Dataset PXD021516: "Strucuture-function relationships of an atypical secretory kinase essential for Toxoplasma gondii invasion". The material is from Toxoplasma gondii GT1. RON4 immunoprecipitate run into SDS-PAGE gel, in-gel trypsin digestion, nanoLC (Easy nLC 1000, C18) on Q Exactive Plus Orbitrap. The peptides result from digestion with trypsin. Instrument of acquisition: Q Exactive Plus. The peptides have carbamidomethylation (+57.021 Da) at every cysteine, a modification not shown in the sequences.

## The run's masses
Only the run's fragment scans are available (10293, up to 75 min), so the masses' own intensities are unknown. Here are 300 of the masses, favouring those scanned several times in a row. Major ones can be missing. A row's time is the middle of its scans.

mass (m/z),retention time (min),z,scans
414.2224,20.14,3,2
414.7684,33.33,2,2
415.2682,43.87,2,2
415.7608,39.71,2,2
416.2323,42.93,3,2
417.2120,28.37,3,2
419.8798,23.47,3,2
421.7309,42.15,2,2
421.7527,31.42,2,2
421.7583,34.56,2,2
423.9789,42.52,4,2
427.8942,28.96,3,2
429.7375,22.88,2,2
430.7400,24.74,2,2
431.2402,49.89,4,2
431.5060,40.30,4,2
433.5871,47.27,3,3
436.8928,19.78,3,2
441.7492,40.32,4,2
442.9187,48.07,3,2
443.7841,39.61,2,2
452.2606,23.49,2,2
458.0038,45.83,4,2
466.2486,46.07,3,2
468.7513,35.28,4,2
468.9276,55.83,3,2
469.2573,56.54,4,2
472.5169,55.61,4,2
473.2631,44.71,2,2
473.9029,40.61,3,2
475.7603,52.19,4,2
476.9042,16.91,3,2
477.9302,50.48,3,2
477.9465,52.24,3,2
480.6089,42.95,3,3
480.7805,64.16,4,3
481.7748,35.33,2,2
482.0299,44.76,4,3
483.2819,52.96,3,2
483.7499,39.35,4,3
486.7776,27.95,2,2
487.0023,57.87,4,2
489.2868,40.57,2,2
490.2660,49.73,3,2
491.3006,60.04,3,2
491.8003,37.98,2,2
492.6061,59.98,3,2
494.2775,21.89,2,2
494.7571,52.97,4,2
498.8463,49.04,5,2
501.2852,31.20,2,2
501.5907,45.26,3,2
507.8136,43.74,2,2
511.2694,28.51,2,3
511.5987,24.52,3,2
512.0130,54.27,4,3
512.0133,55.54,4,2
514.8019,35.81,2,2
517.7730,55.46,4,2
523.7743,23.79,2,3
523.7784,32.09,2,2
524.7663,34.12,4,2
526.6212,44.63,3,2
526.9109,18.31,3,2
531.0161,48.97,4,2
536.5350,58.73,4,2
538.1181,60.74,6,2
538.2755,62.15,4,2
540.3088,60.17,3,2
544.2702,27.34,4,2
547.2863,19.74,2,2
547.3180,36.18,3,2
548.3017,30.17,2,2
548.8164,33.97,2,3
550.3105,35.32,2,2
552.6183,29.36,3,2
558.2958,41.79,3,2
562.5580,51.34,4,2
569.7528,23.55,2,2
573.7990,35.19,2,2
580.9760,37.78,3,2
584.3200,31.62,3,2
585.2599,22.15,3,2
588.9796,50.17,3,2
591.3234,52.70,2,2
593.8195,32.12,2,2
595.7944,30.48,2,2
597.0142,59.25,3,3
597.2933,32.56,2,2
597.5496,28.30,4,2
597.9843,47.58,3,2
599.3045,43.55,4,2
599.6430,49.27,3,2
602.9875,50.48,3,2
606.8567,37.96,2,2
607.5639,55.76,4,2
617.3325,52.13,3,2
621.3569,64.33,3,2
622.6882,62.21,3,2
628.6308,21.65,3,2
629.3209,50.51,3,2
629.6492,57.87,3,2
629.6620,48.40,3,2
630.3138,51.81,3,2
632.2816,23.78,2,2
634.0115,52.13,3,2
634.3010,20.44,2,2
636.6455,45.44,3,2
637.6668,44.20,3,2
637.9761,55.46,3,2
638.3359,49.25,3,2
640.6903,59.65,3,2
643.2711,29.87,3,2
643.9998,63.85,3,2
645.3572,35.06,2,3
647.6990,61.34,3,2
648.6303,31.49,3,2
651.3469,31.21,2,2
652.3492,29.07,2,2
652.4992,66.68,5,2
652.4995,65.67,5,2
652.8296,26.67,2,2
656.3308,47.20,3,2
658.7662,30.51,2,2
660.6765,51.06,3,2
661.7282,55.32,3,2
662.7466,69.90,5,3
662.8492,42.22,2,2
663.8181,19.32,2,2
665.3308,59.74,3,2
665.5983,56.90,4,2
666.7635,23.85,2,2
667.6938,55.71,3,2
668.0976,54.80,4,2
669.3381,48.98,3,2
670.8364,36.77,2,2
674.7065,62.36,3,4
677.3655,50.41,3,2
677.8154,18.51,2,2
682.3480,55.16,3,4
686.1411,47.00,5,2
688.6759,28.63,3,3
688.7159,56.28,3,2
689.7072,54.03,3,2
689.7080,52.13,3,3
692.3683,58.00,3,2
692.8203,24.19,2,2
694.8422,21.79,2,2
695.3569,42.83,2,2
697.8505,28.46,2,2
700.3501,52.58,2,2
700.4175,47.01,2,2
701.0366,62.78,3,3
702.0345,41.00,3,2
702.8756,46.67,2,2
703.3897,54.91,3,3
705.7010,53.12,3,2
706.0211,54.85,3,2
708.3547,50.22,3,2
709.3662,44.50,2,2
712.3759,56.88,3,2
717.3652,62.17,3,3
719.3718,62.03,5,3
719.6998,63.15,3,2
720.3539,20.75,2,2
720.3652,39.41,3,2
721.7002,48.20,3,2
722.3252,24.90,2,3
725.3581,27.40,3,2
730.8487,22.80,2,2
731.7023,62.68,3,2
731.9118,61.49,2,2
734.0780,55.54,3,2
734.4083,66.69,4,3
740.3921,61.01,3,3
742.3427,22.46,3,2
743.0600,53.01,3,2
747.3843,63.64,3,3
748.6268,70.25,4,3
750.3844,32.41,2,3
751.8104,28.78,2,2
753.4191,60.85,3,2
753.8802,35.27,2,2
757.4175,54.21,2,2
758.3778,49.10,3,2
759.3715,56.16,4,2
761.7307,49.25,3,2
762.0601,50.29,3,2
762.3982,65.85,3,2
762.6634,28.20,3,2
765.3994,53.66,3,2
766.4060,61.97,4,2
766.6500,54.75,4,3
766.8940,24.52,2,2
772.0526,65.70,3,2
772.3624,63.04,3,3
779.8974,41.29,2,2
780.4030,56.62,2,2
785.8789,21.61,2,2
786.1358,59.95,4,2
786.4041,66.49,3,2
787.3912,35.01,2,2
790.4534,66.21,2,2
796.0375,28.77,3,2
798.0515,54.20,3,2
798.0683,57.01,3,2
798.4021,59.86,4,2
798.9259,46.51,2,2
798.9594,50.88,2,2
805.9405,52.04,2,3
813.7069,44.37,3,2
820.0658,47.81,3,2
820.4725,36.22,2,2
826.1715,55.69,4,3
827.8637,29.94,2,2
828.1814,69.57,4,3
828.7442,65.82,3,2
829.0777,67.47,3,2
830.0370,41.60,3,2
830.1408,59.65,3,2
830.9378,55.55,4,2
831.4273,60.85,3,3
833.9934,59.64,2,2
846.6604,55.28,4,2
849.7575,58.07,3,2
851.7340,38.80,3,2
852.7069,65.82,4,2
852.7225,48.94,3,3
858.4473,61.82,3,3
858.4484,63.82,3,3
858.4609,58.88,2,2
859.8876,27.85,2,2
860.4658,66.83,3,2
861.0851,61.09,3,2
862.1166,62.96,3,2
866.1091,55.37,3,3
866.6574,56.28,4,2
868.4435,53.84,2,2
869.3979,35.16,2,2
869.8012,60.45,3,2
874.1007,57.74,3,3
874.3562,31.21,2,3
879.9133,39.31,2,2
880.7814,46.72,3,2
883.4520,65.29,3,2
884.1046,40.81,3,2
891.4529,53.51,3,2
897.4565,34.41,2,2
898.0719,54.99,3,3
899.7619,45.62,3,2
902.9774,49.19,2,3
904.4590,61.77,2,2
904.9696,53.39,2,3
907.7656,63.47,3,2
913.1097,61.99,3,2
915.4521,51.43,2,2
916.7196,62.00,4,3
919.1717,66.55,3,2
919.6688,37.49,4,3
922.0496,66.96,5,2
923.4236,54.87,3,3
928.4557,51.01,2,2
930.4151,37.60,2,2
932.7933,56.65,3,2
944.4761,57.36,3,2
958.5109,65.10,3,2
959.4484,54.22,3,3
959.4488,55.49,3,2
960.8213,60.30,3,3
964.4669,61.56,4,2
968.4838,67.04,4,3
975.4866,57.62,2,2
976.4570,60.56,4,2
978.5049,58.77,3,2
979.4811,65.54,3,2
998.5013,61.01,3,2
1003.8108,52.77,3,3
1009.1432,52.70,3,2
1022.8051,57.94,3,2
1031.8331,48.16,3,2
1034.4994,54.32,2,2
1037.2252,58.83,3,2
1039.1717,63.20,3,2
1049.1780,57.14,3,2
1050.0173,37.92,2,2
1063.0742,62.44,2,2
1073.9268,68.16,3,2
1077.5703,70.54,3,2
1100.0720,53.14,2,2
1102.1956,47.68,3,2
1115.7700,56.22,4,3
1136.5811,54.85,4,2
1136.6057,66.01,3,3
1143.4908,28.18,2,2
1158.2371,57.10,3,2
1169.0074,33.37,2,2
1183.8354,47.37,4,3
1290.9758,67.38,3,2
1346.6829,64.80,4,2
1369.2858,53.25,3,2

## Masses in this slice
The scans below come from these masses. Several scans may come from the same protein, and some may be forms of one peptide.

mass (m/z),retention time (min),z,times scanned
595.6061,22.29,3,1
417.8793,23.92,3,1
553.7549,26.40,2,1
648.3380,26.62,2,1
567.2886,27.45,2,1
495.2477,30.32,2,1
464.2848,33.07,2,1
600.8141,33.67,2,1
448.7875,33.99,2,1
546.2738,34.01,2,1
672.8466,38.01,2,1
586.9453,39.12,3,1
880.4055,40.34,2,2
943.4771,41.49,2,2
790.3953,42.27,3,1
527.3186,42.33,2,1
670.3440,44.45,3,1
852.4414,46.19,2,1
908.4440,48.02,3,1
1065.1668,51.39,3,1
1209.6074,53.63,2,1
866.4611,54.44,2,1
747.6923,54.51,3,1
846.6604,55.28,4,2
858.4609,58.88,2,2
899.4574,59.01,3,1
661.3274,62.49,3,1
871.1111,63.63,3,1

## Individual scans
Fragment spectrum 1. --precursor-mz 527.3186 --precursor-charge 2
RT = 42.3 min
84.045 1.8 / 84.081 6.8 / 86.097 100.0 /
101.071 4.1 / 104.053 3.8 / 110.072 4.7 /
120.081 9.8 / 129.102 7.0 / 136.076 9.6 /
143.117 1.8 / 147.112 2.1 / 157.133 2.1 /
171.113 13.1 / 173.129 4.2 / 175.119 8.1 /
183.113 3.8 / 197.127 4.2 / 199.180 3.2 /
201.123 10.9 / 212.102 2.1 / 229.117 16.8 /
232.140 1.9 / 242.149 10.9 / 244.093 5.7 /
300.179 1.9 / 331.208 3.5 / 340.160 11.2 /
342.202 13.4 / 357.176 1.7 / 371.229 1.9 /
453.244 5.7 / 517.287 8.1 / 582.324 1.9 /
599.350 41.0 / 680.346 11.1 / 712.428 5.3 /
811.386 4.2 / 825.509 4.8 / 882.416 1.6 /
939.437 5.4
Peak identities: y1+ +K at 147.112, y5+ at 599.350, y5++ at 300.179, y6+ +L at 712.428, y7+ +L at 825.509, b2+ +LD at 229.117, b3+ +L at 342.202, y1-H2O+ at 129.102, y3-NH3+ at 371.229, y5-NH3+ at 582.324, a2+ at 201.123, internal-PN at 212.102, internal-QL at 242.149, internal-PNQ at 340.160, internal-LPNQ at 453.244, imm(Q-NH3) at 84.045, imm(K-NH3) at 84.081, imm(L/I) at 86.097, imm(Q) at 101.071
Best hit: LDLLPNQLK
Posterior probability: 0.99
Source protein: Bifunctional protein FolC subfamily protein (TGGT1_271350, S7WCZ6)

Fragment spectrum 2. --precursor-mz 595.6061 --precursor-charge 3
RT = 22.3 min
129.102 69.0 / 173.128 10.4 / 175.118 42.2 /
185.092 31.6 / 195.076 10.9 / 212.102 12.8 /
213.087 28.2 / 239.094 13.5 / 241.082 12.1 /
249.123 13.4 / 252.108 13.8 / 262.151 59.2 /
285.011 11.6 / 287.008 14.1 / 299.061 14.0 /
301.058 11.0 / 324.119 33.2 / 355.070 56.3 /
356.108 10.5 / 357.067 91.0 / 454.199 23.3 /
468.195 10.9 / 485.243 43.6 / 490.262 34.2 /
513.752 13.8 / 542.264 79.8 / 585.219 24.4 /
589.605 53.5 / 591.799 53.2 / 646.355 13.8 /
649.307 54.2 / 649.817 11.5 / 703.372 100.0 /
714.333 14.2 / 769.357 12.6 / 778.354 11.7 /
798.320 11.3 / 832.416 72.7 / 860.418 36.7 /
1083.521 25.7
Peak identities: y1+ +R at 175.118, y2+ +S at 262.151, y4+ +VE at 490.262, y6+ +GV at 646.355, y7+ +G at 703.372, y8+ +E at 832.416, y9++ +H at 485.243, y10++ +G at 513.752, y11+ +G at 1083.521, y11++ at 542.264, y12++ +V at 591.799, y13++ +D at 649.307, y15++ +EE at 778.354, y15-H2O++ at 769.357, b2-H2O+ at 212.102, b2-NH3+ at 213.087, b5-H2O+ at 585.219, b8-H2O+ at 798.320, b9-H2O++ at 468.195, precursor-H2O+++ at 589.605, internal-GGH at 252.108
Best hit: QTEEDVGGHEGGVVESR
Posterior probability: 0.99
Source protein: Putative rhoptry protein (TGGT1_315940, S7UM44)

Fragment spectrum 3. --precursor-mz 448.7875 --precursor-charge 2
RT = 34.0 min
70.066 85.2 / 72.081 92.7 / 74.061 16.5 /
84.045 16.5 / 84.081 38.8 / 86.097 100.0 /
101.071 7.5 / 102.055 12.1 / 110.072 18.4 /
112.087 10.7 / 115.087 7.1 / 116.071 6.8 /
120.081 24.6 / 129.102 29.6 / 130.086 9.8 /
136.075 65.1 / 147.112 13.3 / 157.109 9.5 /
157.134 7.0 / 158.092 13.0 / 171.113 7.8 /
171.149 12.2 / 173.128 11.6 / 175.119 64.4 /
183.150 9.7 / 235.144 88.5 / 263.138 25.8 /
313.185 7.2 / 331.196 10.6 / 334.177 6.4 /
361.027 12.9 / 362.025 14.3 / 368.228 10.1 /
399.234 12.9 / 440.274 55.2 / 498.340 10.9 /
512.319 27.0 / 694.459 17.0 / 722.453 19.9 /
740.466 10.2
Peak identities: y1+ +R at 175.119, y4+ +LPL at 498.340, y6+ +LE at 740.466, b3+ +RLE at 399.234, b4+ +L at 512.319, b6+ +PL at 722.453, y1-H2O+ at 157.109, y1-NH3+ at 158.092, y3-NH3+ at 368.228, a6+ at 694.459, precursor-NH3++ at 440.274, imm(P) at 70.066, imm(E-H2O) at 84.045, imm(L/I) at 86.097, imm(E) at 102.055, imm(R-NH3) at 112.087
Best hit: RLELPLR
Posterior probability: 0.90
Source protein: peptidylprolyl isomerase (TGGT1_283850, S7UMS7)

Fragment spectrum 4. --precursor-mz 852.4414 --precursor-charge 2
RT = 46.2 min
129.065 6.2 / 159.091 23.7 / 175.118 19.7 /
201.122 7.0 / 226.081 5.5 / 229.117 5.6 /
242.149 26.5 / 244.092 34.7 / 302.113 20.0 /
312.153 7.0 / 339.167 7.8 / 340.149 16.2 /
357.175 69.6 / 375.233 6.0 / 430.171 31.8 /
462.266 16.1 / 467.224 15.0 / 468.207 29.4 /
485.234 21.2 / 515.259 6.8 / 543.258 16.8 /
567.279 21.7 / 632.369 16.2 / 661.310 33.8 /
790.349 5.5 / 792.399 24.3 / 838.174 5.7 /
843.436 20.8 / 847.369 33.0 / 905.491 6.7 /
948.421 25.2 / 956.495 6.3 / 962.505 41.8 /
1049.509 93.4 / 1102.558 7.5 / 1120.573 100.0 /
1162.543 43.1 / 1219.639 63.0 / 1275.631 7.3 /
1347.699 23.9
Peak identities: y1+ +R at 175.118, y3+ +SL at 375.233, y4+ +S at 462.266, y6+ +GL at 632.369, y7+ +C at 792.399, y8+ +L at 905.491, y9+ +G at 962.505, y11+ +AS at 1120.573, y12+ +V at 1219.639, y13+ +Q at 1347.699, b2+ +QD at 244.092, b3+ +L at 357.175, b4+ +Q at 485.234, y11-H2O+ at 1102.558, b2-H2O+ at 226.081, b3-H2O+ at 339.167, b3-NH3+ at 340.149, b4-H2O+ at 467.224, b4-NH3+ at 468.207, b5-NH3+ at 567.279, precursor-H2O++ at 843.436, internal-LS at 201.122, internal-DL at 229.117, internal-LQ at 242.149
Best hit: QDLQVASGLCGLSSLR
Posterior probability: 0.99
Source protein: Bifunctional protein FolC subfamily protein (TGGT1_271350, S7WCZ6)
Apparently also in the isolation window: GAWDIITTGEPNMGSR (2+), giving b2+ at 129.065, b4+ at 430.171, b5+ at 543.258, y6+ at 661.310, y7+ at 790.349, y8+ at 847.369, y9+ at 948.421, y11+ at 1162.543, y12+ at 1275.631

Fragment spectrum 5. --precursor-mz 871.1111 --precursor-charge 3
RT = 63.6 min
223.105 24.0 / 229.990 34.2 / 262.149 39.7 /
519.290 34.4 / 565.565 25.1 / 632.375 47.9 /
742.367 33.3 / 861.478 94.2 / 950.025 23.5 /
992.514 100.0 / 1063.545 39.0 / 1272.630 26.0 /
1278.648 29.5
Peak identities: y2+ +SR at 262.149, y5+ +SAV at 519.290, y6+ +L at 632.375, y8+ +TQ at 861.478, y9+ +M at 992.514, y10+ +A at 1063.545, y12+ +SQ at 1278.648, b7+ at 742.367
Best hit: ISAQDQVLSEVYSQAMTQLSAVSR
Posterior probability: 0.90
Source protein: Putative vacuolar atp synthase subunit e (TGGT1_305290, S7UI40)

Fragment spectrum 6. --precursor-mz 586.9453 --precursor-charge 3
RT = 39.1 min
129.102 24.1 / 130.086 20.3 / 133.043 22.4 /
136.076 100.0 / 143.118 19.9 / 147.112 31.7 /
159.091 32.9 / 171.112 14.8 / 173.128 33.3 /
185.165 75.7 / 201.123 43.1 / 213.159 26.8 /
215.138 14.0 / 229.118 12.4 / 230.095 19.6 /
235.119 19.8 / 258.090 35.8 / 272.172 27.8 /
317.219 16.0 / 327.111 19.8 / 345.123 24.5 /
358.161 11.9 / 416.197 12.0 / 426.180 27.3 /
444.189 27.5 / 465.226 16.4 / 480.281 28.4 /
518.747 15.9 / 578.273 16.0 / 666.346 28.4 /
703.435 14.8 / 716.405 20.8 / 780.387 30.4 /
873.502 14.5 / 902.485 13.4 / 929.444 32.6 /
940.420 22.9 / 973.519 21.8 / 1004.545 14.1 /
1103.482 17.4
Peak identities: y1+ +K at 147.112, y3+ +GL at 317.219, y4+ +Y at 480.281, y6+ +GE at 666.346, y7+ +N at 780.387, y8+ +C at 940.420, y9+ +Y at 1103.482, b2+ +VI at 213.159, y1-H2O+ at 129.102, y1-NH3+ at 130.086, a2+ at 185.165, internal-PCS-H2O at 327.111, internal-PCS at 345.123, internal-PCSV at 444.189, imm(C(cam)) at 133.043, imm(Y) at 136.076
Best hit: VIPCSVYCNGEYGLK
Posterior probability: 0.99
Source protein: L-lactate dehydrogenase (TGGT1_232350, A0A125YWC8)

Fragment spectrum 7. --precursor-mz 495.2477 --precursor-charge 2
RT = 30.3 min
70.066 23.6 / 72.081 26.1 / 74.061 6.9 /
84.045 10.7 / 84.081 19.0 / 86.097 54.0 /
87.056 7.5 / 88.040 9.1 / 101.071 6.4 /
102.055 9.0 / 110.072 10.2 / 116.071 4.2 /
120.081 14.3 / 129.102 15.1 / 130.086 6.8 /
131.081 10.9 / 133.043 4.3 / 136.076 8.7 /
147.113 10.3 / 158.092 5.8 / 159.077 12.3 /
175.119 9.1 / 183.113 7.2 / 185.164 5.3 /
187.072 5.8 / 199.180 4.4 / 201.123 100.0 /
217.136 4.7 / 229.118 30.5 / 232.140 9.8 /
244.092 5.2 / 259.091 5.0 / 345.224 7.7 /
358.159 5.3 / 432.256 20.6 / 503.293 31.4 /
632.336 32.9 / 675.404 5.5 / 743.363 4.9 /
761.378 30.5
Peak identities: y1+ +R at 175.119, y2+ +G at 232.140, y3+ +L at 345.224, y4+ +S at 432.256, y5+ +A at 503.293, y6+ +E at 632.336, y7+ +E at 761.378, b2+ +DL at 229.118, b3+ +E at 358.159, y1-NH3+ at 158.092, y7-H2O+ at 743.363, a1+ at 88.040, a2+ at 201.123, internal-AS-CO at 131.081, internal-AS at 159.077, internal-EE at 259.091, imm(E-H2O) at 84.045, imm(L/I) at 86.097, imm(E) at 102.055
Best hit: DLEEASLGR
Posterior probability: 0.99
Source protein: Serine/threonine specific protein phosphatase (TGGT1_304955, S7VWJ7)

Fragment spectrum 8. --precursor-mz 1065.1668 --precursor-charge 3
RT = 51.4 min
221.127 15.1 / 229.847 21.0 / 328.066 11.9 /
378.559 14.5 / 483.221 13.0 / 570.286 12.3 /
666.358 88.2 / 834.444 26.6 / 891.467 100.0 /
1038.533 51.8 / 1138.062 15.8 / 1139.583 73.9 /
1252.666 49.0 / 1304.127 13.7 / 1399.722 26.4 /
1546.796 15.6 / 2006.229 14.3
Peak identities: y6+ at 666.358, y8+ +PA at 834.444, y9+ +G at 891.467, y10+ +F at 1038.533, y11+ +T at 1139.583, y11++ at 570.286, y12+ +I at 1252.666, y13+ +F at 1399.722, y14+ +F at 1546.796, y21++ at 1138.062
Best hit: GQLSMANCGPNTNSSQFFITFGPAPHLDGK
Posterior probability: 0.90
Source protein: peptidylprolyl isomerase (TGGT1_283850, S7UMS7)

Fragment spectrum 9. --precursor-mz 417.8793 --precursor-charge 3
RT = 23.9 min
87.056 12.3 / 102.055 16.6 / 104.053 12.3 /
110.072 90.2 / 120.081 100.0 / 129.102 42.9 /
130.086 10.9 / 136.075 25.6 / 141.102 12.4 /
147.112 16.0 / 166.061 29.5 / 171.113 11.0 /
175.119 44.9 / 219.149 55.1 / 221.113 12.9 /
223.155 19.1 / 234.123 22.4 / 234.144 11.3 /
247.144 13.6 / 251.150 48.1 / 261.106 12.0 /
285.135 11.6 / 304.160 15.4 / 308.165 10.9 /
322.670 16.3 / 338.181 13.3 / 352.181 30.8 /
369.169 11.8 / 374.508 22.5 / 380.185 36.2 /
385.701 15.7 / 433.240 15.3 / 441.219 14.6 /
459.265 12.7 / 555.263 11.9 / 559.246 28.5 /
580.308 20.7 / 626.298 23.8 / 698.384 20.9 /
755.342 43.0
Peak identities: y1+ +R at 175.119, y2+ +E at 304.160, y3+ +H at 441.219, y3++ at 221.113, y4+ +N at 555.263, y5+ +A at 626.298, y6+ +E at 755.342, y9+++ +HFV at 380.185, b2+ +LH at 251.150, y6-H2O++ at 369.169, a2+ at 223.155, internal-FV-CO at 219.149, internal-FV at 247.144, internal-HF at 285.135, imm(N) at 87.056, imm(E) at 102.055, imm(H) at 110.072, imm(F) at 120.081
Best hit: LHFVEANHER
Posterior probability: 0.99
Source protein: Bifunctional protein FolC subfamily protein (TGGT1_271350, S7WCZ6)

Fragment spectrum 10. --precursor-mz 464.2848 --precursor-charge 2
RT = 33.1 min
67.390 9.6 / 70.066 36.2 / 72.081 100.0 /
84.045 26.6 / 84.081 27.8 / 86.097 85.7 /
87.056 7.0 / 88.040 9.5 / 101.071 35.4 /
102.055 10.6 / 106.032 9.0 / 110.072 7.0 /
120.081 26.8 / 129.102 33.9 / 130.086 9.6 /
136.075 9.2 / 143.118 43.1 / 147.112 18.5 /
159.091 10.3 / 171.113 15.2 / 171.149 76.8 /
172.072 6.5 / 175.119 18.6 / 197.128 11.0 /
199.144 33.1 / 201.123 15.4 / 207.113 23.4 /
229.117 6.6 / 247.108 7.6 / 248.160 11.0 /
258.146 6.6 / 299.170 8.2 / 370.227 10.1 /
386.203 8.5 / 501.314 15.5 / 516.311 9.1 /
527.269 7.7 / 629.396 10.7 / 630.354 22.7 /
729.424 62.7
Peak identities: y1+ +R at 175.119, y4+ +NVL at 501.314, y5+ +E at 630.354, y6+ +V at 729.424, b2+ +VV at 199.144, a2+ at 171.149, internal-VE-CO at 201.123, internal-VE at 229.117, imm(V) at 72.081, imm(E-H2O) at 84.045, imm(L/I) at 86.097, imm(N) at 87.056, imm(E) at 102.055
Best hit: VVVENVLR
Posterior probability: 0.95
Source protein: Bifunctional protein FolC subfamily protein (TGGT1_271350, S7WCZ6)

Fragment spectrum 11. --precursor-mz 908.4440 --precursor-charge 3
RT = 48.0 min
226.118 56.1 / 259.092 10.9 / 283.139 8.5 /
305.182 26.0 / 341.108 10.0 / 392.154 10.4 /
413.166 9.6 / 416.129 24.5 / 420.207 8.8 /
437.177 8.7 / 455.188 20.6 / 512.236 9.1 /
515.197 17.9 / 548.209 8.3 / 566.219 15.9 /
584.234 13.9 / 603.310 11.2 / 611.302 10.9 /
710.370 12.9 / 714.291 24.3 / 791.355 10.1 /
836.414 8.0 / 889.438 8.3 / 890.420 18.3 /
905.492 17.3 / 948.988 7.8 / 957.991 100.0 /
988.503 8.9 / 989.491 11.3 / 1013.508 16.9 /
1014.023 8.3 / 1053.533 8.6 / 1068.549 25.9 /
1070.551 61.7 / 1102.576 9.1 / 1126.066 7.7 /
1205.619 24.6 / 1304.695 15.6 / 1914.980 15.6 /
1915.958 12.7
Peak identities: y3+ +GTK at 305.182, y4+ +D at 420.207, y9+ at 905.492, y10+ +Y at 1068.549, y11+ +H at 1205.619, y11++ at 603.310, y12+ +V at 1304.695, y18+ at 1914.980, y18++ at 957.991, y20++ +PQ at 1070.551, b6+ at 584.234, y18-H2O++ at 948.988, y19-NH3++ at 1013.508, y21-NH3++ at 1126.066, b4-H2O+ at 341.108, b6-H2O+ at 566.219, internal-PQ at 226.118, internal-EE at 259.092, internal-GPQ at 283.139, internal-PGEE at 413.166, internal-PGEEV at 512.236, internal-PGEEVV at 611.302
Best hit: EGDGPQPQPGEEVVVHYTGTLLDGTK
Posterior probability: 0.90
Source protein: peptidylprolyl isomerase (TGGT1_283850, S7UMS7)

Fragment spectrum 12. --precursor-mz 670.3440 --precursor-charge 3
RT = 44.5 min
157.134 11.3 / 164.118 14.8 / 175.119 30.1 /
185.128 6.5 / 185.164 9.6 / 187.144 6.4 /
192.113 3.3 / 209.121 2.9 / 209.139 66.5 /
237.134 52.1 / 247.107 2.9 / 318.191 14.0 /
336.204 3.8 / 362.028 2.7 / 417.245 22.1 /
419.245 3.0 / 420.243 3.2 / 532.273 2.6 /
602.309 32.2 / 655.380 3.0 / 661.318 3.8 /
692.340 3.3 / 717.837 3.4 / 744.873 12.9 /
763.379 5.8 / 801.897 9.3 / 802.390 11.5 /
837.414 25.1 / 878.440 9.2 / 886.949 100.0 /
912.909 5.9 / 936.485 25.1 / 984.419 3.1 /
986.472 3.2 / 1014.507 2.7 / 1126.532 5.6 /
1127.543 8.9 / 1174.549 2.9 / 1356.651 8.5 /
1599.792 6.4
Peak identities: y1+ +R at 175.119, y3+ +LE at 417.245, y4+ +D at 532.273, y5+ +E at 661.318, y9++ at 602.309, y12++ +GLD at 744.873, y13++ +N at 801.897, y14++ +A at 837.414, y15++ +V at 886.949, y16++ +V at 936.485, b2+ +HV at 237.134, b3+ +V at 336.204, y7-NH3+ at 986.472, y15-NH3++ at 878.440, b3-H2O+ at 318.191, a2+ at 209.139
Best hit: HVVANGLDTVWREDLER
Posterior probability: 0.99
Source protein: Ribosomal protein RPS18 (TGGT1_225080, A0A125YQT9)

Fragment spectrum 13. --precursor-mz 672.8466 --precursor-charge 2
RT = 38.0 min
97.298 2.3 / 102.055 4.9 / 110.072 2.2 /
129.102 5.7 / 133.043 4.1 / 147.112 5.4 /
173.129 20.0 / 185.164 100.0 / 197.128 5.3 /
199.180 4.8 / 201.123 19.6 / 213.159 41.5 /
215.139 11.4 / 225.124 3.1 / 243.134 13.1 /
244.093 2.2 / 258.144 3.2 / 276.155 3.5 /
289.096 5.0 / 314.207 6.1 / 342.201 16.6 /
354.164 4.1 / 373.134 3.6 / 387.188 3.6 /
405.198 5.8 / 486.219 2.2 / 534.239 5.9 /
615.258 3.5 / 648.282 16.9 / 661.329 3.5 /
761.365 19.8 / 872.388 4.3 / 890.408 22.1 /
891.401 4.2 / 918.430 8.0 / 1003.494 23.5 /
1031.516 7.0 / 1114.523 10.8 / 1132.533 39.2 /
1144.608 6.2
Peak identities: y1+ +K at 147.112, y2+ +E at 276.155, y3+ +E at 405.198, y4+ +E at 534.239, y5+ +N at 648.282, y6+ +L at 761.365, y7+ +E at 890.408, y8+ +L at 1003.494, y9+ +E at 1132.533, b2+ +VI at 213.159, b3+ +E at 342.201, y1-H2O+ at 129.102, y2-H2O+ at 258.144, y3-H2O+ at 387.188, y9-H2O+ at 1114.523, a2+ at 185.164, a3+ at 314.207, internal-IE-CO at 215.139, internal-IE-H2O at 225.124, internal-IE at 243.134, internal-NE at 244.093, internal-NEE at 373.134, internal-ELNE at 486.219, imm(E) at 102.055
Best hit: VIELELNEEEK
Posterior probability: 0.99
Source protein: L-lactate dehydrogenase (TGGT1_232350, A0A125YWC8)

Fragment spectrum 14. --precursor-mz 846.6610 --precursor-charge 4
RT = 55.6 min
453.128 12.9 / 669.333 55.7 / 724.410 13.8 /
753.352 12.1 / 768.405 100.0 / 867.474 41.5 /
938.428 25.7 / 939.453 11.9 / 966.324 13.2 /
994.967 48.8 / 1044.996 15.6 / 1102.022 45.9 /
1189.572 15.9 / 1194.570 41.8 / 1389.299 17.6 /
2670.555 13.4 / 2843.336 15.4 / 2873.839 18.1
Peak identities: y10+ at 1189.572, y16++ at 938.428, y17++ +L at 994.967, y19++ +DV at 1102.022, y21++ +GQ at 1194.570, b6+ at 669.333, b7+ +V at 768.405, b8+ +V at 867.474
Best hit: HVVFGEVVEGQDVLDEVEDVETDKSNDRPK
Posterior probability: 0.90
Source protein: peptidylprolyl isomerase (TGGT1_283850, S7UMS7)

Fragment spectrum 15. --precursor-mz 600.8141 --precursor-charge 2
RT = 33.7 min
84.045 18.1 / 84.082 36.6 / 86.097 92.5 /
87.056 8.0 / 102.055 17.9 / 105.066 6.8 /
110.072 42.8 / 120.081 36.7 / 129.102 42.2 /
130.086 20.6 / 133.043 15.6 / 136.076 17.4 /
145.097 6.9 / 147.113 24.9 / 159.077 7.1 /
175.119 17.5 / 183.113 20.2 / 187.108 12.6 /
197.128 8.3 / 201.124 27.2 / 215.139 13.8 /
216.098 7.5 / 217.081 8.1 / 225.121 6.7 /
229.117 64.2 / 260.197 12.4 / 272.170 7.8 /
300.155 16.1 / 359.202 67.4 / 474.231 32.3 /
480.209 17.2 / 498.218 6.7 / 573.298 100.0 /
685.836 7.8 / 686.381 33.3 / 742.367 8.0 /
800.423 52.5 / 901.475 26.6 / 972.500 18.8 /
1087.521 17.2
Peak identities: y1+ +R at 175.119, y2+ +P at 272.170, y3+ +S at 359.202, y4+ +D at 474.231, y5+ +V at 573.298, y6+ +I at 686.381, y7+ +N at 800.423, y8+ +T at 901.475, y9+ +A at 972.500, y10+ +D at 1087.521, b2+ +LD at 229.117, b3+ +A at 300.155, b5-NH3+ at 498.218, a2+ at 201.124, internal-TN at 216.098, imm(L/I) at 86.097, imm(N) at 87.056
Best hit: LDATNIVDSPR
Posterior probability: 0.99
Source protein: Bifunctional protein FolC subfamily protein (TGGT1_271350, S7WCZ6)

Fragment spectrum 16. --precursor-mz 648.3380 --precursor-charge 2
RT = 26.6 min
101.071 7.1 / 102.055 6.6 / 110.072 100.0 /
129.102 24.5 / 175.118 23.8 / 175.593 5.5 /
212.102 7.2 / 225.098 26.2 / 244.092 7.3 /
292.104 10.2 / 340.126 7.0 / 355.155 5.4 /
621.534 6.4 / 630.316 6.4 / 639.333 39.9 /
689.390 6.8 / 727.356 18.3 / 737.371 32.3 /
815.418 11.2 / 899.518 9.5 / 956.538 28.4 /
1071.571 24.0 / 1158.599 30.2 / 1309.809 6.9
Peak identities: y1+ +R at 175.118, y9+ at 956.538, y10+ +D at 1071.571, b2+ +SH at 225.098, b3+ +D at 340.126, precursor-H2O++ at 639.333, imm(Q) at 101.071, imm(E) at 102.055, imm(H) at 110.072
Best hit: SHDLLEAGAQVR
Posterior probability: 0.90
Source protein: Putative proteophosphoglycan ppg4, related protein (TGRH88_026690, A0A7J6K8Y6)

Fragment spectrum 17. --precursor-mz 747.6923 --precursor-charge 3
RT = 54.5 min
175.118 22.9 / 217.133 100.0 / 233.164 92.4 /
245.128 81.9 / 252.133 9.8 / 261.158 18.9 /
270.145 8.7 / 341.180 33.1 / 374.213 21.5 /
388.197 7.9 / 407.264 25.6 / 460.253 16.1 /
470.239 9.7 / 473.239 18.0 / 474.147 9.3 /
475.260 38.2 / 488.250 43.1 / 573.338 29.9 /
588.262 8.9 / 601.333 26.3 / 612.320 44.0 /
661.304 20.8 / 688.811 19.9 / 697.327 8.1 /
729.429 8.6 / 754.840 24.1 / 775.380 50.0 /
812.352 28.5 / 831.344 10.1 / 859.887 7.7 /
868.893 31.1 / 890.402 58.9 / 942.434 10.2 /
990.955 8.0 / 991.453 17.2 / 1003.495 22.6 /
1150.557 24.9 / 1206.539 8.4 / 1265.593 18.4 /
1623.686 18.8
Peak identities: y1+ +R at 175.118, y3+ +AQ at 374.213, y4+ +T at 475.260, y5+ +H at 612.320, y6+ +Y at 775.380, y6++ at 388.197, y7+ +D at 890.402, y8+ +L at 1003.495, y9+ +F at 1150.557, y10+ +D at 1265.593, y11++ +Q at 697.327, y12++ +D at 754.840, y13+ +D at 1623.686, y13++ at 812.352, y14++ +I at 868.893, y15++ +F at 942.434, y16++ +P at 990.955, b2+ +FI at 261.158, y11-NH3++ at 688.811, y14-H2O++ at 859.887, a2+ at 233.164, internal-PF-CO at 217.133, internal-PF at 245.128, internal-PFID at 473.239, internal-DDQD at 474.147, internal-PFIDD at 588.262, y16++ isotope at 991.453
Best hit: FIPFIDDQDFLDYHTAQR
Posterior probability: 0.99
Source protein: Serine/threonine specific protein phosphatase (TGGT1_304955, S7VWJ7)

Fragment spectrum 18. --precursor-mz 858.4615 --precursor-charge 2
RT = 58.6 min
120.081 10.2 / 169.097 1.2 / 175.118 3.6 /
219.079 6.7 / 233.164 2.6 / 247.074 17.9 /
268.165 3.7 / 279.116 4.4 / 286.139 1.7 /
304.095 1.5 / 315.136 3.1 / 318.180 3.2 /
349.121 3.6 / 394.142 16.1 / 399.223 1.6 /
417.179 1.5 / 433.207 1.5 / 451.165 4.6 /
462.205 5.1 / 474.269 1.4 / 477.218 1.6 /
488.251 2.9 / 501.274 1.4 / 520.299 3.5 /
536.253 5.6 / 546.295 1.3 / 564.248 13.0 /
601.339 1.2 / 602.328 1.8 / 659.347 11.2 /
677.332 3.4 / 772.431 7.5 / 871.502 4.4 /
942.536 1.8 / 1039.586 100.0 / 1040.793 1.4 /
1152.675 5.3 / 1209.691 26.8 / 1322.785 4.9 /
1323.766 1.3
Peak identities: y1+ +R at 175.118, y4+ +GIE at 474.269, y6+ +GA at 602.328, y7+ +G at 659.347, y8+ +I at 772.431, y9+ +V at 871.502, y10+ +A at 942.536, y11+ +P at 1039.586, y11++ at 520.299, y12+ +L at 1152.675, y13+ +G at 1209.691, y14+ +I at 1322.785, b2+ +DM at 247.074, b3+ +F at 394.142, b5+ +IG at 564.248, b6+ +L at 677.332, a2+ at 219.079, a5+ at 536.253, internal-PA at 169.097, internal-GLP at 268.165, internal-MF at 279.116, internal-FIG at 318.180, imm(F) at 120.081
Best hit: DMFIGLPAVIGGAGIER
Posterior probability: 0.99
Source protein: L-lactate dehydrogenase (TGGT1_232350, A0A125YWC8)

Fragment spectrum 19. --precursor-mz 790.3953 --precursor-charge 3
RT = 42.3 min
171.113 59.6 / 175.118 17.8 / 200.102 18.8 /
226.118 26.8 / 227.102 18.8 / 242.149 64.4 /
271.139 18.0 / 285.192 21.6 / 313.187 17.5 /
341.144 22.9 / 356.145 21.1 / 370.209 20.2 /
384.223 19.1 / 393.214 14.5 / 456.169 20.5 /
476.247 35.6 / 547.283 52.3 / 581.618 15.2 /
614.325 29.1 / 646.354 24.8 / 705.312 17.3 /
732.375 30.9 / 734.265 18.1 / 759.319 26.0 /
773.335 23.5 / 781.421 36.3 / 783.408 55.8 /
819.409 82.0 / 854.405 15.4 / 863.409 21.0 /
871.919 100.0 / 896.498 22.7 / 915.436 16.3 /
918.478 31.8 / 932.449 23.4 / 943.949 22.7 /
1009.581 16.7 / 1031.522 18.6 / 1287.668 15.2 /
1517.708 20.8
Peak identities: y5+ at 476.247, y6+ +A at 547.283, y7+ +V at 646.354, y8+ +H at 783.408, y9+ +I at 896.498, y10+ +I at 1009.581, y12+ +YD at 1287.668, y14+ +DD at 1517.708, y16++ +PQ at 871.919, y17++ +S at 915.436, y18++ +G at 943.949, b2+ +AV at 171.113, b3+ +A at 242.149, b4+ +A at 313.187, b5+ +G at 370.209, y16-NH3++ at 863.409, a4+ at 285.192, internal-AAG at 200.102, internal-PQ at 226.118, internal-PQD at 341.144, internal-PQDD at 456.169, internal-PQDDYD at 734.265
Best hit: AVAAGLGSPQDDYDIIHVAGTNGK
Posterior probability: 0.99
Source protein: Bifunctional protein FolC subfamily protein (TGGT1_271350, S7WCZ6)

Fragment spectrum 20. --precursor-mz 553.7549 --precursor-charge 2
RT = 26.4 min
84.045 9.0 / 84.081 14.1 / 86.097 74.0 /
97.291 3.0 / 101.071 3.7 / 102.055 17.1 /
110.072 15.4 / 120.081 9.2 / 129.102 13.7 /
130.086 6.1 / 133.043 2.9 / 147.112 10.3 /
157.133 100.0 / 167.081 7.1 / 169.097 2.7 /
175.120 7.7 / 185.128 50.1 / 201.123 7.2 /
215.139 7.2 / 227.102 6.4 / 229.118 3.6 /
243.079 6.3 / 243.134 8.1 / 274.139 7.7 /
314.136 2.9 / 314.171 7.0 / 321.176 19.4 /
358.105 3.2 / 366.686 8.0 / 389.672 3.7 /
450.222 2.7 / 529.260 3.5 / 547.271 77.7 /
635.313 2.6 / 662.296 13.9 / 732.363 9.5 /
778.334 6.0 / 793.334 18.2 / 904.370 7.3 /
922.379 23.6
Peak identities: y1+ +K at 147.112, y3+ +SS at 321.176, y4+ +E at 450.222, y5+ +P at 547.271, y5++ at 274.139, y6+ +D at 662.296, y7+ +M at 793.334, y8+ +E at 922.379, b2+ +AL at 185.128, b3+ +E at 314.171, y1-H2O+ at 129.102, y1-NH3+ at 130.086, y5-H2O+ at 529.260, y8-H2O+ at 904.370, a2+ at 157.133, internal-LE-CO at 215.139, internal-PE at 227.102, internal-LE at 243.134, internal-PES at 314.136, imm(E-H2O) at 84.045, imm(K-NH3) at 84.081, imm(L/I) at 86.097, imm(E) at 102.055
Best hit: ALEMDPESSK
Posterior probability: 0.99
Source protein: peptidylprolyl isomerase (TGGT1_283850, S7UMS7)

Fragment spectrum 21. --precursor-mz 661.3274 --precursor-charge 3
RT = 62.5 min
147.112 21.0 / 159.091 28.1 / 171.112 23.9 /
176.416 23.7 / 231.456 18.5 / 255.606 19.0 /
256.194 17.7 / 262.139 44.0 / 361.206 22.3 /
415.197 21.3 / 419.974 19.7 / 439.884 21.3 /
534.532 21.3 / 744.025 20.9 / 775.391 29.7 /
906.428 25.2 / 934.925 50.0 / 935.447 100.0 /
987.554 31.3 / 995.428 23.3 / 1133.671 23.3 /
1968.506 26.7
Peak identities: y1+ +K at 147.112, y2+ +D at 262.139, y7+ at 775.391, y9+ +LV at 987.554, b10+ at 995.428
Best hit: DAKNYGSSTALVGVLDEDK
Posterior probability: 0.60
Source protein: Serine/threonine specific protein phosphatase (TGGT1_304955, S7VWJ7), if the peptide is right

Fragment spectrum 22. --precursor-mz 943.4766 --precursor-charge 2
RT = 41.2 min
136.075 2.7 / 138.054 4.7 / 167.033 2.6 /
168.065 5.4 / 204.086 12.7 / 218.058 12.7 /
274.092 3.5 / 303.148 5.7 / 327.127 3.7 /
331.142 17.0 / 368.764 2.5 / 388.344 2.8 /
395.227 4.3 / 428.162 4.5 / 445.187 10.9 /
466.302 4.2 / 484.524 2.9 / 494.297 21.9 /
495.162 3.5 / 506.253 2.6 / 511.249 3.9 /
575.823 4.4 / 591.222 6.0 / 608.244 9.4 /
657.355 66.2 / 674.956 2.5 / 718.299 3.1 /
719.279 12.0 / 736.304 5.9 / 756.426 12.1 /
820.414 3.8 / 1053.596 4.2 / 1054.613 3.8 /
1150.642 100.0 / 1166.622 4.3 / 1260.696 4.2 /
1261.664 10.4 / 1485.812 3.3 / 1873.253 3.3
Peak identities: y7+ at 657.355, y8+ +V at 756.426, y11+ +PTV at 1053.596, y12+ +P at 1150.642, y12++ at 575.823, b2+ +CG at 218.058, b3+ +I at 331.142, b4+ +N at 445.187, b5+ +Y at 608.244, b6+ +Q at 736.304, y13-H2O+ at 1260.696, y13-NH3+ at 1261.664, b4-NH3+ at 428.162, b5-NH3+ at 591.222, b6-H2O+ at 718.299, b6-NH3+ at 719.279, a3+ at 303.148, internal-PGGD at 327.127, internal-PPTV at 395.227, internal-PPTVV at 494.297, internal-PGGDLA at 511.249, imm(Y) at 136.075
Best hit: CGINYQPPTVVPGGDLAK
Posterior probability: 0.90
Source protein: Tubulin alpha chain (P10873)

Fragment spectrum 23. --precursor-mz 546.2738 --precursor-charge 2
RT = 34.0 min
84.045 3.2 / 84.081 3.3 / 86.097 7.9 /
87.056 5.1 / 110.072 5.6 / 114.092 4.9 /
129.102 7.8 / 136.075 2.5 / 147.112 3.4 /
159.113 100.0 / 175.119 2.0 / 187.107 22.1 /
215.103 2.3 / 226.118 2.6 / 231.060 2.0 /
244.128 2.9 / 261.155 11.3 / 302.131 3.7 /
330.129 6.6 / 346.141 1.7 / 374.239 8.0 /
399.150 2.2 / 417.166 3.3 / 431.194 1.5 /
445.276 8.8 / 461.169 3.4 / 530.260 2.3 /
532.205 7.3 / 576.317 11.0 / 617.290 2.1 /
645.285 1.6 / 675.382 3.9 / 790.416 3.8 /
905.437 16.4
Peak identities: y1+ +K at 147.112, y2+ +N at 261.155, y3+ +L at 374.239, y4+ +A at 445.276, y5+ +M at 576.317, y6+ +V at 675.382, y7+ +D at 790.416, y8+ +D at 905.437, b2+ +SV at 187.107, b3+ +D at 302.131, b4+ +D at 417.166, y1-H2O+ at 129.102, y2-NH3+ at 244.128, b4-H2O+ at 399.150, a2+ at 159.113, internal-VD at 215.103, internal-DD at 231.060, internal-VDD at 330.129, internal-DVM at 346.141, internal-DDVM at 461.169, imm(K-NH3) at 84.081, imm(L/I) at 86.097, imm(N) at 87.056
Best hit: SVDDVMALNK
Posterior probability: 0.99
Source protein: L-lactate dehydrogenase (TGGT1_232350, A0A125YWC8)

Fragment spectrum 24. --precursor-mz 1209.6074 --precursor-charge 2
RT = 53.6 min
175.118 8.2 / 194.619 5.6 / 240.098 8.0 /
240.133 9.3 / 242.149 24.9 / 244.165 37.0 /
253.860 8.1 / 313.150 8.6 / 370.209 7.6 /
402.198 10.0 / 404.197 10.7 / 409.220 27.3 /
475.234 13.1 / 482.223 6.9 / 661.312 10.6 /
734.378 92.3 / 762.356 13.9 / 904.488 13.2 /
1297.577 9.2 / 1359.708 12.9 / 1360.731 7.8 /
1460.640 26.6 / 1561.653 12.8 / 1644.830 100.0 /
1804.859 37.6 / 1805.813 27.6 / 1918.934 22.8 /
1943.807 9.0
Peak identities: y1+ +R at 175.118, y3+ +YA at 409.220, y6+ +PLD at 734.378, y8+ +AV at 904.488, y13+ at 1359.708, y16+ +PGM at 1644.830, y17+ +C at 1804.859, b5+ at 402.198, b4-H2O+ at 313.150
Best hit: GSSVAVLCPGMGAEVVAVPLDYAR
Posterior probability: 0.90
Source protein: Serine/threonine specific protein phosphatase (TGGT1_304955, S7VWJ7)
Apparently also in the isolation window: LQQENDETYCDLFTWACPK (2+), giving b2+ at 242.149, y2+ at 244.165, b3+ at 370.209, y3+ at 404.197, y4+ at 475.234, y5+ at 661.312, y6+ at 762.356, b15+ at 1943.807

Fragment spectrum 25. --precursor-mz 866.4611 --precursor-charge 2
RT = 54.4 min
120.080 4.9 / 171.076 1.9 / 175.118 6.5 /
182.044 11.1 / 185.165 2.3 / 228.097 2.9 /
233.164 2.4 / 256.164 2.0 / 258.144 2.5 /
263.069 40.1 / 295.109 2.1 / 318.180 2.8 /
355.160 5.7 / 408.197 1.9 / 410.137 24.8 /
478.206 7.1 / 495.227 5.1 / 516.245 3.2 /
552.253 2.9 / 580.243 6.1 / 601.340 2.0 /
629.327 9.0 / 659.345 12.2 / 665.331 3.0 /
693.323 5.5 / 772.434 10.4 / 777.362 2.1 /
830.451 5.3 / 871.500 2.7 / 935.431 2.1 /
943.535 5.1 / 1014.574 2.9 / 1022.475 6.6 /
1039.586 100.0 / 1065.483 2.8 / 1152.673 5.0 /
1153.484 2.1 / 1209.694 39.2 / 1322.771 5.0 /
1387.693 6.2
Compared with scan 18, this peptide measures about 16.00 Da heavier. Shared peaks include that scan's y1+, y7+, y8+, y9+, y11+, y12+, y13+ and y14+. Shifted by that mass: that scan's b2+ to 263.069, b3+ to 410.137, b5+ to 580.243, b6+ to 693.323.
Peak identities: y1+ +R at 175.118, y7+ at 659.345, y8+ +I at 772.434, y9+ +V at 871.500, y11+ +PA at 1039.586, y12+ +L at 1152.673, y13+ +G at 1209.694, y14+ +I at 1322.771, b2+ +DM[Oxidation] at 263.069, b3+ +F at 410.137, b5+ +IG at 580.243, b6+ +L at 693.323, b5-CH4SO+ at 516.245, b6-CH4SO+ at 629.327, a6+ at 665.331, internal-M[Oxidation]F at 295.109, internal-FIG at 318.180, internal-M[Oxidation]FI at 408.197, imm(F) at 120.080
Best hit: DM[Oxidation]FIGLPAVIGGAGIER
Posterior probability: 0.99
Source protein: L-lactate dehydrogenase (TGGT1_232350, A0A125YWC8)

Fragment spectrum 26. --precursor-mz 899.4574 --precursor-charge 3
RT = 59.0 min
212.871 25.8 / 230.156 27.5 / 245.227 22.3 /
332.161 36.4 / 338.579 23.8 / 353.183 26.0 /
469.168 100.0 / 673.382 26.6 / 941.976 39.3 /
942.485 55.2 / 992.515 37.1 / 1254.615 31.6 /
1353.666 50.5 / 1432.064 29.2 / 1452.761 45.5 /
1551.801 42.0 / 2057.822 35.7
Peak identities: y11+ at 1254.615, y12+ +V at 1353.666, y13+ +V at 1452.761, y14+ +V at 1551.801, y17++ +PYA at 941.976, y18++ +T at 992.515, b5-H2O+ at 469.168, internal-PYA at 332.161, y17++ isotope at 942.485
Best hit: EDGNALLTPYAVVVDVAHNETAIER
Posterior probability: 0.90
Source protein: Bifunctional protein FolC subfamily protein (TGGT1_271350, S7WCZ6)

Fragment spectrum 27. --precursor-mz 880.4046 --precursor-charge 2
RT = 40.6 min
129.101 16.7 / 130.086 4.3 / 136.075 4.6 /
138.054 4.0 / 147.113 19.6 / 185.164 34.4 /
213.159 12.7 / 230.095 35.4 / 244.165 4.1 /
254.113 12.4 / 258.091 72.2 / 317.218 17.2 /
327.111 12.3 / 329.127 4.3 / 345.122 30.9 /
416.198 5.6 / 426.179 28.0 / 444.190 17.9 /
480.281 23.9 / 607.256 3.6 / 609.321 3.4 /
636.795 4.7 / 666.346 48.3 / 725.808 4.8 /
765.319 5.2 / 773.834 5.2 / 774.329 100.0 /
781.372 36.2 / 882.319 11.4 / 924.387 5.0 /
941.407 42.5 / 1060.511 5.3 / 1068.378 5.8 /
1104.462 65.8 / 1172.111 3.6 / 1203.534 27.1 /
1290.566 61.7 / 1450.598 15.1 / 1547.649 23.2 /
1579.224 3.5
Compared with scan 6, the neutral mass is about 0.98 Da heavier. The peaks in common include that scan's b2+, y1+, y3+, y4+ and y6+. Shifted by that mass: scan 6's y7+ to 781.372, y8+ to 941.407, y9+ to 1104.462.
Peak identities: y1+ +K at 147.113, y3+ +GL at 317.218, y4+ +Y at 480.281, y5+ +E at 609.321, y6+ +G at 666.346, y7+ +N[Deamidated] at 781.372, y8+ +C at 941.407, y9+ +Y at 1104.462, y10+ +V at 1203.534, y11+ +S at 1290.566, y12+ +C at 1450.598, y12++ at 725.808, y13+ +P at 1547.649, y13++ at 774.329, b2+ +VI at 213.159, y1-H2O+ at 129.101, y1-NH3+ at 130.086, y13-H2O++ at 765.319, a2+ at 185.164, internal-PC-CO at 230.095, internal-PC at 258.091, internal-PCS-H2O at 327.111, internal-PCS at 345.122, internal-PCSV at 444.190, internal-PCSVY at 607.256, imm(Y) at 136.075
Best hit: VIPCSVYCN[Deamidated]GEYGLK
Posterior probability: 0.99
Source protein: L-lactate dehydrogenase (TGGT1_232350, A0A125YWC8)

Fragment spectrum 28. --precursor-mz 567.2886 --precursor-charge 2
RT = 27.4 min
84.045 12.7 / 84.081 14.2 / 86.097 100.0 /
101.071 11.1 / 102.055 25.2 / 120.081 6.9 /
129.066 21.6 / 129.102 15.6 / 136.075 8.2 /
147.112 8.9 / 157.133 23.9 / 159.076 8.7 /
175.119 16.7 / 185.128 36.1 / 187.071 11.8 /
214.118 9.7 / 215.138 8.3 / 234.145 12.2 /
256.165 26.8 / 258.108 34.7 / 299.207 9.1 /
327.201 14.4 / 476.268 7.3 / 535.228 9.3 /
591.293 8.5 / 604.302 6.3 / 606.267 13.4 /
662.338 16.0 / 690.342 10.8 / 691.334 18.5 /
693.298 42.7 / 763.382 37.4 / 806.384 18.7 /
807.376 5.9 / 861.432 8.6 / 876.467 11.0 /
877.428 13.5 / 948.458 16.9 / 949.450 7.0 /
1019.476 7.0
Peak identities: y1+ +K at 147.112, y2+ +S at 234.145, y4+ +EI at 476.268, y5+ +D at 591.293, y6+ +A at 662.338, y7+ +T at 763.382, y8+ +L at 876.467, b2+ +AG at 129.066, b3+ +E at 258.108, y1-H2O+ at 129.102, a2+ at 101.071, imm(E-H2O) at 84.045, imm(K-NH3) at 84.081, imm(L/I) at 86.097, imm(E) at 102.055
Best hit: AGELTADEISK
Posterior probability: 0.99
Source protein: Ribosomal protein RPS18 (TGGT1_225080, A0A125YQT9)

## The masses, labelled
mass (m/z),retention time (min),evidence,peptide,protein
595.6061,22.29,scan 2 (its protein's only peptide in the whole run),QTEEDVGGHEGGVVESR,Putative rhoptry protein (S7UM44) (rests on one peptide)
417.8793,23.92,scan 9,LHFVEANHER,Bifunctional protein FolC subfamily protein (S7WCZ6)
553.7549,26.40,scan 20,ALEMDPESSK,peptidylprolyl isomerase (S7UMS7)
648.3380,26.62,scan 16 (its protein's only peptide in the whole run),SHDLLEAGAQVR,"Putative proteophosphoglycan ppg4, related protein (A0A7J6K8Y6) (rests on one peptide)"
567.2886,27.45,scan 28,AGELTADEISK,Ribosomal protein RPS18 (A0A125YQT9)
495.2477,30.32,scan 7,DLEEASLGR,Serine/threonine specific protein phosphatase (S7VWJ7)
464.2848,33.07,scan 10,VVVENVLR,Bifunctional protein FolC subfamily protein (S7WCZ6)
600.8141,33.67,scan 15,LDATNIVDSPR,Bifunctional protein FolC subfamily protein (S7WCZ6)
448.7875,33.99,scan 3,RLELPLR,peptidylprolyl isomerase (S7UMS7)
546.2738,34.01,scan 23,SVDDVMALNK,L-lactate dehydrogenase (A0A125YWC8)
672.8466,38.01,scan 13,VIELELNEEEK,L-lactate dehydrogenase (A0A125YWC8)
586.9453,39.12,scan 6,VIPCSVYCNGEYGLK,L-lactate dehydrogenase (A0A125YWC8)
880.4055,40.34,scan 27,VIPCSVYCN[Deamidated]GEYGLK,L-lactate dehydrogenase (A0A125YWC8)
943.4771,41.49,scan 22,CGINYQPPTVVPGGDLAK,Tubulin alpha chain (P10873)
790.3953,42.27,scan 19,AVAAGLGSPQDDYDIIHVAGTNGK,Bifunctional protein FolC subfamily protein (S7WCZ6)
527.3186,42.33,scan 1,LDLLPNQLK,Bifunctional protein FolC subfamily protein (S7WCZ6)
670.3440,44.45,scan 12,HVVANGLDTVWREDLER,Ribosomal protein RPS18 (A0A125YQT9)
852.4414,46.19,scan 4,QDLQVASGLCGLSSLR,Bifunctional protein FolC subfamily protein (S7WCZ6)
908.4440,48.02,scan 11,EGDGPQPQPGEEVVVHYTGTLLDGTK,peptidylprolyl isomerase (S7UMS7)
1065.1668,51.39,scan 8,GQLSMANCGPNTNSSQFFITFGPAPHLDGK,peptidylprolyl isomerase (S7UMS7)
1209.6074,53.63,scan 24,GSSVAVLCPGMGAEVVAVPLDYAR,Serine/threonine specific protein phosphatase (S7VWJ7)
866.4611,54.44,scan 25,DM[Oxidation]FIGLPAVIGGAGIER,L-lactate dehydrogenase (A0A125YWC8)
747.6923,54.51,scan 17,FIPFIDDQDFLDYHTAQR,Serine/threonine specific protein phosphatase (S7VWJ7)
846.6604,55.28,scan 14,HVVFGEVVEGQDVLDEVEDVETDKSNDRPK,peptidylprolyl isomerase (S7UMS7)
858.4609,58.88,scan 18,DMFIGLPAVIGGAGIER,L-lactate dehydrogenase (A0A125YWC8)
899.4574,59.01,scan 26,EDGNALLTPYAVVVDVAHNETAIER,Bifunctional protein FolC subfamily protein (S7WCZ6)
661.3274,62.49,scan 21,DAKNYGSSTALVGVLDEDK (uncertain),"Serine/threonine specific protein phosphatase (S7VWJ7), if the peptide is right"
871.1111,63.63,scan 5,ISAQDQVLSEVYSQAMTQLSAVSR,Putative vacuolar atp synthase subunit e (S7UI40)

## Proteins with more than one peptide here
- Scans 1, 4, 9, 10, 15, 19 and 26: 7 peptides of Bifunctional protein FolC subfamily protein (TGGT1_271350, S7WCZ6). These scans cover residues 33-56, 151-161, 242-258, 275-290, 328-352 and 399-408 of its 553 residues.
- Scans 3, 8, 11, 14 and 20: 5 peptides of peptidylprolyl isomerase (TGGT1_283850, S7UMS7). These scans cover residues 53-78, 214-220, 243-252 and 431-490 of its 503 residues.
- Scans 6, 13, 18, 23, 25 and 27: 4 peptides of L-lactate dehydrogenase (TGGT1_232350, A0A125YWC8). These scans cover residues 265-307 and 313-322 of its 329 residues.
- Scans 7, 17 and 24: 3 peptides of Serine/threonine specific protein phosphatase (TGGT1_304955, S7VWJ7). These scans cover residues 2523-2546, 2754-2771 and 2841-2849 of its 2883 residues. Scan 21 may belong here too.
- Scans 12 and 28: 2 peptides of Ribosomal protein RPS18 (TGGT1_225080, A0A125YQT9). These scans cover residues 58-68 and 99-115 of its 156 residues.